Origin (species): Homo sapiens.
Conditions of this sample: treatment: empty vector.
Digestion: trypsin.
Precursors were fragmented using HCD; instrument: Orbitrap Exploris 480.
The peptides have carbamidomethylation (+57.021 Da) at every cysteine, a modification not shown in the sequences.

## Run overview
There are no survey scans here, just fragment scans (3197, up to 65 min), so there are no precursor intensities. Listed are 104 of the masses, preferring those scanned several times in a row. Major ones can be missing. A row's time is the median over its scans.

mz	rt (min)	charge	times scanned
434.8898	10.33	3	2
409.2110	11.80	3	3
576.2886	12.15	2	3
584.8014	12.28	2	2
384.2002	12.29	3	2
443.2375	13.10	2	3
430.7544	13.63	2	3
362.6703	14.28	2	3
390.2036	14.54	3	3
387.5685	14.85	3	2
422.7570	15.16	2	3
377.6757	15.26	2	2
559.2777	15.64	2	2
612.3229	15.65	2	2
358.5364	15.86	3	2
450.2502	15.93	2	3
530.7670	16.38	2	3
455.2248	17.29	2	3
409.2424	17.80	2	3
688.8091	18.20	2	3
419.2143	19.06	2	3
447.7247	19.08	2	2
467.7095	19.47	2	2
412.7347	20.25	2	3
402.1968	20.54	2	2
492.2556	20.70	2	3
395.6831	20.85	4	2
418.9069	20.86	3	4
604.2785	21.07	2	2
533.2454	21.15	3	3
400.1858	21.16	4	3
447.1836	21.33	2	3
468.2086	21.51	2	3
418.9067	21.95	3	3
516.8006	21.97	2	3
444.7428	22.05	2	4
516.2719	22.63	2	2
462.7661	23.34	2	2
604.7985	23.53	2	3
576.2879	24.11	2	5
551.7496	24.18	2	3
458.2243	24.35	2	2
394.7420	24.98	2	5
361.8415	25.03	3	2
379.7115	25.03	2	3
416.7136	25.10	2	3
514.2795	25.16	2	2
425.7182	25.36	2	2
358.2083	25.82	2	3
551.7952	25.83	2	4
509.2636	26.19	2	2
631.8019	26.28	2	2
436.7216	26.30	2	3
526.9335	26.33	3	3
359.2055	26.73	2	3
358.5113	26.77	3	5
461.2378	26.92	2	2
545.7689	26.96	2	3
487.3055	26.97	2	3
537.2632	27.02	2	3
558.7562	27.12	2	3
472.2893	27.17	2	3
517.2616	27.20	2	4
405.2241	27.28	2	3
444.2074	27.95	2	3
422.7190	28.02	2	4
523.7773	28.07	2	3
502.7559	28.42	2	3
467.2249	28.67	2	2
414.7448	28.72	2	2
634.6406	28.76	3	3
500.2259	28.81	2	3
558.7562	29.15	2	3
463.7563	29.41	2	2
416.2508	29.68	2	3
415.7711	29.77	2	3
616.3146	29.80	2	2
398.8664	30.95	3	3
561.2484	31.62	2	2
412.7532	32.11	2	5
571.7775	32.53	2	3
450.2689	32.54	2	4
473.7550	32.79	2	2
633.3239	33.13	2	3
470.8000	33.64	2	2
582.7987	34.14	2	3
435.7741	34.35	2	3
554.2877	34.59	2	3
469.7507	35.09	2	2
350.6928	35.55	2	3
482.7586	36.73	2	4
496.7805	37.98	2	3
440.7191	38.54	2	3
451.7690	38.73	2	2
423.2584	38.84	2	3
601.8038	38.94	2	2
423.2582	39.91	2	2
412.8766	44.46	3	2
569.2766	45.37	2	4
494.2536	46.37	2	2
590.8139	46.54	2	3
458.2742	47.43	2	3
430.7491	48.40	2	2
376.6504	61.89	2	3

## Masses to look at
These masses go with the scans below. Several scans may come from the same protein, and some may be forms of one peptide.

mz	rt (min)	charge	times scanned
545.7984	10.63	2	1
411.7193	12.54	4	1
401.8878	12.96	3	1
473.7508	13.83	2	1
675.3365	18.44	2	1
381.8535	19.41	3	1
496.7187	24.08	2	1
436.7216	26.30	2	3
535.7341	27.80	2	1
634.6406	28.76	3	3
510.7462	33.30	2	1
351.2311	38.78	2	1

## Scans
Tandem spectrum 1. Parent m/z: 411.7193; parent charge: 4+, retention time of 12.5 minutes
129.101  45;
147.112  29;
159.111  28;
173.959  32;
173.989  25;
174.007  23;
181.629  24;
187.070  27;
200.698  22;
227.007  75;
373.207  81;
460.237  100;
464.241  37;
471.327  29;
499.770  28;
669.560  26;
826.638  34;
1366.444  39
What each peak is: y4 (460.237) | y3 (373.207) | b2++ (129.101) | b10++ (464.241) | y1 (147.112) | b11++ (499.770) | int(GE) (187.070)
Candidate peptides: {"KKLGAGEGGEASVSPEK": "90%"}

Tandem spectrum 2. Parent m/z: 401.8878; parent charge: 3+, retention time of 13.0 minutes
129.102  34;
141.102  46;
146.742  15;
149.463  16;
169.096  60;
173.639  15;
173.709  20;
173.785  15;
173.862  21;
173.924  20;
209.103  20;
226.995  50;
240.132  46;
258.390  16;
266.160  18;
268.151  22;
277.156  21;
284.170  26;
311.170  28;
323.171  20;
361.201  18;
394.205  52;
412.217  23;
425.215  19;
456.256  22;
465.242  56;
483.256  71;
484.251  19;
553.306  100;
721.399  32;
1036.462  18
What each peak is: y5 (553.306) | b6 (483.256) | b2 (169.096) | b6-H2O (465.242) | b5-H2O (394.205) | a2 (141.102) | b3 (240.132) | y1-H2O (129.102) | y7 (721.399) | b4 (311.170) | y2 (284.170) | b5 (412.217) | y5-H2O++ (268.151) | y4 (456.256) | y5++ (277.156) | int(AH) (209.103) | y7++ (361.201) | y2-H2O (266.160)
Candidate peptides: {"PAAATAPAPTAHK": "99%"}

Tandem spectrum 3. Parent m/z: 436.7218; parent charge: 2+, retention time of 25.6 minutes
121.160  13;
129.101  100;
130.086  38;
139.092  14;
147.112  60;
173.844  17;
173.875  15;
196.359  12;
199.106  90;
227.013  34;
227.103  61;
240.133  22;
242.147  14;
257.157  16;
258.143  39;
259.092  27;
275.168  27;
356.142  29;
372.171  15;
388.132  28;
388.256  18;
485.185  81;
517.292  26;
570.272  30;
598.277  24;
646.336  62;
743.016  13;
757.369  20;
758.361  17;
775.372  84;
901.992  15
What each peak is: y1-H2O (129.101) | a2 (199.106) | y6 (775.372) | b4 (485.185) | y5 (646.336) | b2 (227.103) | y1 (147.112) | y2-NH3 (258.143) | y1-NH3 (130.086) | a5 (570.272) | b3 (356.142) | int(EEE) (388.132) | y2 (275.168) | int(EE) (259.092) | y4 (517.292) | b5 (598.277) | y6-H2O (757.369) | y3 (388.256) | y6-NH3 (758.361) | y2-H2O (257.157) | int(EEL) (372.171) | int(LQ) (242.147)
Candidate peptides: {"PEEELQK": "99%"}

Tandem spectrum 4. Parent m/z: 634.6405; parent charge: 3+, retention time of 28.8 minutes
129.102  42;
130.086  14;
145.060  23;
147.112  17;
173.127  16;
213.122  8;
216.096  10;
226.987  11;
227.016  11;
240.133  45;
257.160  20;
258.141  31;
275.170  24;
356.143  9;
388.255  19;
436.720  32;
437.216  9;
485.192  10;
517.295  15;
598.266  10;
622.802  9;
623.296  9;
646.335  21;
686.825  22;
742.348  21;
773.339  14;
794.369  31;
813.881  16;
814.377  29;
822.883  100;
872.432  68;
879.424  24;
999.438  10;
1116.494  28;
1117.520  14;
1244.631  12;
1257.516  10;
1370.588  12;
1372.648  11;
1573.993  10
Compared with scan 3, this peptide measures about 1029.47 Da heavier. The peaks in common include that scan's y1, y2, y3, y4 and y5.
What each peak is: y15++ (822.883) | y7 (872.432) | b3-H2O (240.133) | y1-H2O (129.102) | y7++ (436.720) | y14++ (794.369) | b3 (258.141) | b16++ (814.377) | y9 (1116.494) | y16++ (879.424) | y2 (275.170) | b2 (145.060) | y12++ (686.825) | y13-NH3++ (742.348) | y5 (646.335) | y2-H2O (257.160) | y3 (388.255) | y1 (147.112) | y15-H2O++ (813.881) | y4 (517.295) | y1-NH3 (130.086) | y12 (1372.648) | int(SQ) (216.096) | int(PEEEL) (598.266) | y10++ (622.802) | int(EPE) (356.143)
Candidate peptides: {"GSLGSQGAKDEPEEELQK": "99%"}

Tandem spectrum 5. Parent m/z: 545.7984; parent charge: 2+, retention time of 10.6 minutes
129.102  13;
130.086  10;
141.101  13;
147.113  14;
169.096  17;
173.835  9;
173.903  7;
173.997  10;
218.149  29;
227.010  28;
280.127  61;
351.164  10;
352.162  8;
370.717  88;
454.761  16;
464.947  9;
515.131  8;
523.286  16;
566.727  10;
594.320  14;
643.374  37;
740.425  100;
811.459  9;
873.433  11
What each peak is: y7 (740.425) | y7++ (370.717) | b3 (280.127) | y6 (643.374) | y2 (218.149) | int(AP) (169.096) | y9++ (454.761) | int(PPKAE) (523.286) | y1 (147.113) | int(PPKAEA) (594.320) | y1-H2O (129.102) | int(AP-CO) (141.101) | b9 (873.433) | b4 (351.164) | y1-NH3 (130.086) | y8 (811.459)
Candidate peptides: {"(pyro)-EAPAPPKAEAK": "75%"}

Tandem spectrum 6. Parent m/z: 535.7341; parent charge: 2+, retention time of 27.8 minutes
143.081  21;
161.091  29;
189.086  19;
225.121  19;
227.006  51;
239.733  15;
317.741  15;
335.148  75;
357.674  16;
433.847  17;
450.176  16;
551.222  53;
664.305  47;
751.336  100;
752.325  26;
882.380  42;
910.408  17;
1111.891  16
What each peak is: y6 (751.336) | y2 (335.148) | y4 (551.222) | y5 (664.305) | y7 (882.380) | a2 (161.091) | b2 (189.086) | y3 (450.176)
Candidate peptides: {"STMSITDCR": "99%"}

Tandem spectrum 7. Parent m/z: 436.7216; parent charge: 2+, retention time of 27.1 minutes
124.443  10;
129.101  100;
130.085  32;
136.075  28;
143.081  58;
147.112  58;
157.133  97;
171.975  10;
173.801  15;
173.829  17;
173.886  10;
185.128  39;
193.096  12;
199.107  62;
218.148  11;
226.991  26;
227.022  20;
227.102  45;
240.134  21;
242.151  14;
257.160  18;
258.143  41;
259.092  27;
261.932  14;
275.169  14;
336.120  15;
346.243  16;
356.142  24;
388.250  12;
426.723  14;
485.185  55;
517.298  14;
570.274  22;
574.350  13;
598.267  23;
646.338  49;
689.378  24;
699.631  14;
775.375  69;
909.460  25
Same precursor as scan 3. The peaks in common include that scan's b4, b5, y1, y2, y3, y4, y5 and y6.
What each peak is: y1-H2O (129.101) | y6 (775.375) | a2 (199.107) | y1 (147.112) | b4 (485.185) | y5 (646.338) | b2 (227.102) | y2-NH3 (258.143) | y1-NH3 (130.085) | int(EE) (259.092) | b3 (356.142) | b5 (598.267) | a5 (570.274) | y2-H2O (257.160) | y4 (517.298) | y2 (275.169) | y3 (388.250)
Candidate peptides: {"PEEELQK": "99%"}

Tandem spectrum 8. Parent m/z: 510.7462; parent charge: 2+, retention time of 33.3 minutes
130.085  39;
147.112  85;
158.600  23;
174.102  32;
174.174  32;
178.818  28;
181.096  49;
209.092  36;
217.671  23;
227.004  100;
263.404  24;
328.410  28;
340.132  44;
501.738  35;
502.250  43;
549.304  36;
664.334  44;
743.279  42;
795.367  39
What each peak is: y1 (147.112) | y6 (664.334) | b3-NH3 (340.132) | b7-H2O (743.279) | y7 (795.367) | y1-NH3 (130.085) | y5 (549.304) | b2-NH3 (209.092) | prec-H2O++ (501.738)
Candidate peptides: {"QPMDMGTIK": "99%"}

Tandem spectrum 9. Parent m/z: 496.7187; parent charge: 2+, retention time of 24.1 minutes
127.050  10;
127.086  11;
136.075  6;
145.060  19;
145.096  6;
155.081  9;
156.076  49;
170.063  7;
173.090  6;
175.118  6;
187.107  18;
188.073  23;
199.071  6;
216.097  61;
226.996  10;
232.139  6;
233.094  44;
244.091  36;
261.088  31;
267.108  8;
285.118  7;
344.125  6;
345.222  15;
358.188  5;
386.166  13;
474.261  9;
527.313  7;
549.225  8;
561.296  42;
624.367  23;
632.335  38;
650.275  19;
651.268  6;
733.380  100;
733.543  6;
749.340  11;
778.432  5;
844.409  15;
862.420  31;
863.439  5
What each peak is: none made
Candidate peptides: not identified

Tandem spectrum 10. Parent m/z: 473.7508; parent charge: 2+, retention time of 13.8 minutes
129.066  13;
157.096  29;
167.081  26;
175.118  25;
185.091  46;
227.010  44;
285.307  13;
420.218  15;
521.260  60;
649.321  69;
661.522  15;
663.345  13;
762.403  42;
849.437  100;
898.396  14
What each peak is: y8 (849.437) | y6 (649.321) | y5 (521.260) | b2 (185.091) | y7 (762.403) | a2 (157.096) | b2-H2O (167.081) | y1 (175.118) | y4 (420.218)
Candidate peptides: {"PSLQTSSAR": "99%"}

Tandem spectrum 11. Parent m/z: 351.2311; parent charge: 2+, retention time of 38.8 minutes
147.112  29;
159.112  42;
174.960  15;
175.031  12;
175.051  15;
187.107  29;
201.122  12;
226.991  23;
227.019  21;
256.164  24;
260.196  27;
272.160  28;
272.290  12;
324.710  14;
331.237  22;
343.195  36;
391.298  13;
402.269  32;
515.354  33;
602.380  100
What each peak is: y6 (602.380) | a2 (159.112) | int(SLAA) (343.195) | y5 (515.354) | y4 (402.269) | b2 (187.107) | y1 (147.112) | int(SLA) (272.160) | y2 (260.196) | int(LAA) (256.164) | y3 (331.237) | int(SL) (201.122)
Candidate peptides: {"VSLAALK": "99%"}

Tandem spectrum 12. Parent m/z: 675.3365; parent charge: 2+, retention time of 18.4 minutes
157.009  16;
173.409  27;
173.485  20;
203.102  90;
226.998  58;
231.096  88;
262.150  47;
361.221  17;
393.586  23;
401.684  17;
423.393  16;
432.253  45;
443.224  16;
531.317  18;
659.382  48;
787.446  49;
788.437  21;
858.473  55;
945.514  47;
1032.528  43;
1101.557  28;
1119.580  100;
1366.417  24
What each peak is: y11 (1119.580) | a2 (203.102) | b2 (231.096) | y8 (858.473) | y7 (787.446) | y6 (659.382) | y2 (262.150) | y9 (945.514) | y4 (432.253) | y10 (1032.528) | y11-H2O (1101.557) | y5 (531.317) | y3 (361.221)
Candidate peptides: {"TESSSAQQVAVSR": "99%"}

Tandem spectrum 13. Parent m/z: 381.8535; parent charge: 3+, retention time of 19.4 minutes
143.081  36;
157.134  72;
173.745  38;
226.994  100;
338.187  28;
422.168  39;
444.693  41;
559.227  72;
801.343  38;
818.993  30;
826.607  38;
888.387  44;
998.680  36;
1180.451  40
What each peak is: y4 (559.227) | y7 (888.387) | y7++ (444.693) | y3 (422.168) | y6 (801.343) | b2 (143.081)
Candidate peptides: {"AALSELHCDK": "99%"}

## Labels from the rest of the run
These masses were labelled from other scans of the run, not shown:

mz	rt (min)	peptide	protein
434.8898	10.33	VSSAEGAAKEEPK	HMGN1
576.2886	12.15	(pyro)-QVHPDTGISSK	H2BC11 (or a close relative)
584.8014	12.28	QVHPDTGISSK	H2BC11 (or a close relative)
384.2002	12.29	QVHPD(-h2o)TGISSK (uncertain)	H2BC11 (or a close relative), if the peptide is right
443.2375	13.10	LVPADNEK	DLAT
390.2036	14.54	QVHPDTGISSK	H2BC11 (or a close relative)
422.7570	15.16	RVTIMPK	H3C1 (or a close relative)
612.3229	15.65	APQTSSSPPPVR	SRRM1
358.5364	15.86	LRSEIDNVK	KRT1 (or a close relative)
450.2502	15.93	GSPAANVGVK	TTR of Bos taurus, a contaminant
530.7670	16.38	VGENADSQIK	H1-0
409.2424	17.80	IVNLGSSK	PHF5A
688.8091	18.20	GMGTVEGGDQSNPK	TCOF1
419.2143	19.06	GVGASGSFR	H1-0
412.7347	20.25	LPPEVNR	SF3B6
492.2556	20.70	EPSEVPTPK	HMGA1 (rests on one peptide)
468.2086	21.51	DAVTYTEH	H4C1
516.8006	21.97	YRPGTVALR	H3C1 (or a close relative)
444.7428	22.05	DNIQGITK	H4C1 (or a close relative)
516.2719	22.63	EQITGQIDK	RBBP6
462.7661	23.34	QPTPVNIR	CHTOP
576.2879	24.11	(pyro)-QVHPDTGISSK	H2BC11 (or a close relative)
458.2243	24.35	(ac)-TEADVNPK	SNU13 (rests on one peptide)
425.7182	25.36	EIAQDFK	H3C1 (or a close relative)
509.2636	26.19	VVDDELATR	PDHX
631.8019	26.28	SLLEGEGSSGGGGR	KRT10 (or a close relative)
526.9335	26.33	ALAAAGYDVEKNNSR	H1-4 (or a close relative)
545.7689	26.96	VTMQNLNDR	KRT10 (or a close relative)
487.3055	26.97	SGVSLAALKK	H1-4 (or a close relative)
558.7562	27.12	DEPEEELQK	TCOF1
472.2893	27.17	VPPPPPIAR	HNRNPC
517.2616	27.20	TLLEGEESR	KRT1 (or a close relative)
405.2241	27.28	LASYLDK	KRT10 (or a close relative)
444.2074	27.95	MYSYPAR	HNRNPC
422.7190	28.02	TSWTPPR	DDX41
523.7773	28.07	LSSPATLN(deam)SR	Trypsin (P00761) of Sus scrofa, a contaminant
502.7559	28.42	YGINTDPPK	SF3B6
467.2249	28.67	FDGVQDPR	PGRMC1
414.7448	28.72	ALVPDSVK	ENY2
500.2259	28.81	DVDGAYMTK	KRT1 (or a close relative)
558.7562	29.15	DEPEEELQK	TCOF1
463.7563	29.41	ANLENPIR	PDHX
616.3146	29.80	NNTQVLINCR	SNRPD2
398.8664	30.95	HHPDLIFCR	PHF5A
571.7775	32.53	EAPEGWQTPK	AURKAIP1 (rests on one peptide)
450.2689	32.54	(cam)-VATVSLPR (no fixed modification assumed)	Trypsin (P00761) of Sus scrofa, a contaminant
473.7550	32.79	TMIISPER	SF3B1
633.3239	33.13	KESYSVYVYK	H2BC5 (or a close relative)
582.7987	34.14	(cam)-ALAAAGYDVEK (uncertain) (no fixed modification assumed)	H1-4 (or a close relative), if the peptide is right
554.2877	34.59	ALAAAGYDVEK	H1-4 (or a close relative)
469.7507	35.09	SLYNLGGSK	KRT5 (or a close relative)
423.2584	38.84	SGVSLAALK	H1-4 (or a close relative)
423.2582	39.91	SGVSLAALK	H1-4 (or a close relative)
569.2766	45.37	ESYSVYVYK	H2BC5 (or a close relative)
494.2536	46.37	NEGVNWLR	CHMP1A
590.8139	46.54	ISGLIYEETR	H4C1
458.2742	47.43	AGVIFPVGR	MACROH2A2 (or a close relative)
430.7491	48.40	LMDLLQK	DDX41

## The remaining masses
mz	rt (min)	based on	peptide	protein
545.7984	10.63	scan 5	(pyro)-EAPAPPKAEAK (uncertain)	RPL23A, if the peptide is right
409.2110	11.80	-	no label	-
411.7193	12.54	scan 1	KKLGAGEGGEASVSPEK	TCOF1
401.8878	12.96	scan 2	PAAATAPAPTAHK	H1-10
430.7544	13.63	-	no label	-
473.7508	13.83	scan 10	PSLQTSSAR	GATAD2A
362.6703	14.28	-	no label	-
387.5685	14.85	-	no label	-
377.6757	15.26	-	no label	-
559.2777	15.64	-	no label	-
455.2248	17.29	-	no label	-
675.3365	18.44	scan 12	TESSSAQQVAVSR	BRD2
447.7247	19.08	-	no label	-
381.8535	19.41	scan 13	AALSELHCDK	HBB of Bos taurus (or a close relative), a contaminant
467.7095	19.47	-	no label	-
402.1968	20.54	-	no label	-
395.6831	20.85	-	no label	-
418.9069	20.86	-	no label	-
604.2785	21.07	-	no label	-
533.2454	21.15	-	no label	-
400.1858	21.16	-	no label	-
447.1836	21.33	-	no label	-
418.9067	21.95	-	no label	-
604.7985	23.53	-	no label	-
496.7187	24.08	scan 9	no label	-
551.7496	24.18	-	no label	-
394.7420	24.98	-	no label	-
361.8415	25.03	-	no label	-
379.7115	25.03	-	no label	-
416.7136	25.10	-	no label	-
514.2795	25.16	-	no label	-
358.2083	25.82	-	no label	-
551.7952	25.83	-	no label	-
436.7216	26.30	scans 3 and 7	PEEELQK	TCOF1
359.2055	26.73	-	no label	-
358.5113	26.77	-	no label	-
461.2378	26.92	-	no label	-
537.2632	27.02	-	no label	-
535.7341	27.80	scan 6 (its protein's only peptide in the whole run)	STMSITDCR	RNASE1 of Bos taurus, a contaminant (rests on one peptide)
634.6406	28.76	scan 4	GSLGSQGAKDEPEEELQK	TCOF1
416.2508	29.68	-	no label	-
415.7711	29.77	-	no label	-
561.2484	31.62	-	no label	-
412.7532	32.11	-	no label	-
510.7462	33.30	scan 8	QPMDMGTIK	BRD2
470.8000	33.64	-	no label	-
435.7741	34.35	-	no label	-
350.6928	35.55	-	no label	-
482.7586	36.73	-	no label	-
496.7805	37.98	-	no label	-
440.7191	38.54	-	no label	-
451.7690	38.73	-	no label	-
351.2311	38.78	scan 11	VSLAALK	H1-4 (or a close relative)
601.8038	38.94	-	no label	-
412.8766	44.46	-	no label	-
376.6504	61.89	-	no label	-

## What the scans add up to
- Scans 1, 3, 4 and 7: 3 peptides of Treacle protein (TCOF1, Q13428). These scans cover residues 1365-1381 and 1406-1423 of its 1488 residues.
- Scans 8 and 12: 2 peptides of Bromodomain-containing protein 2 (BRD2, P25440). These scans cover residues 119-127 and 761-773 of its 801 residues.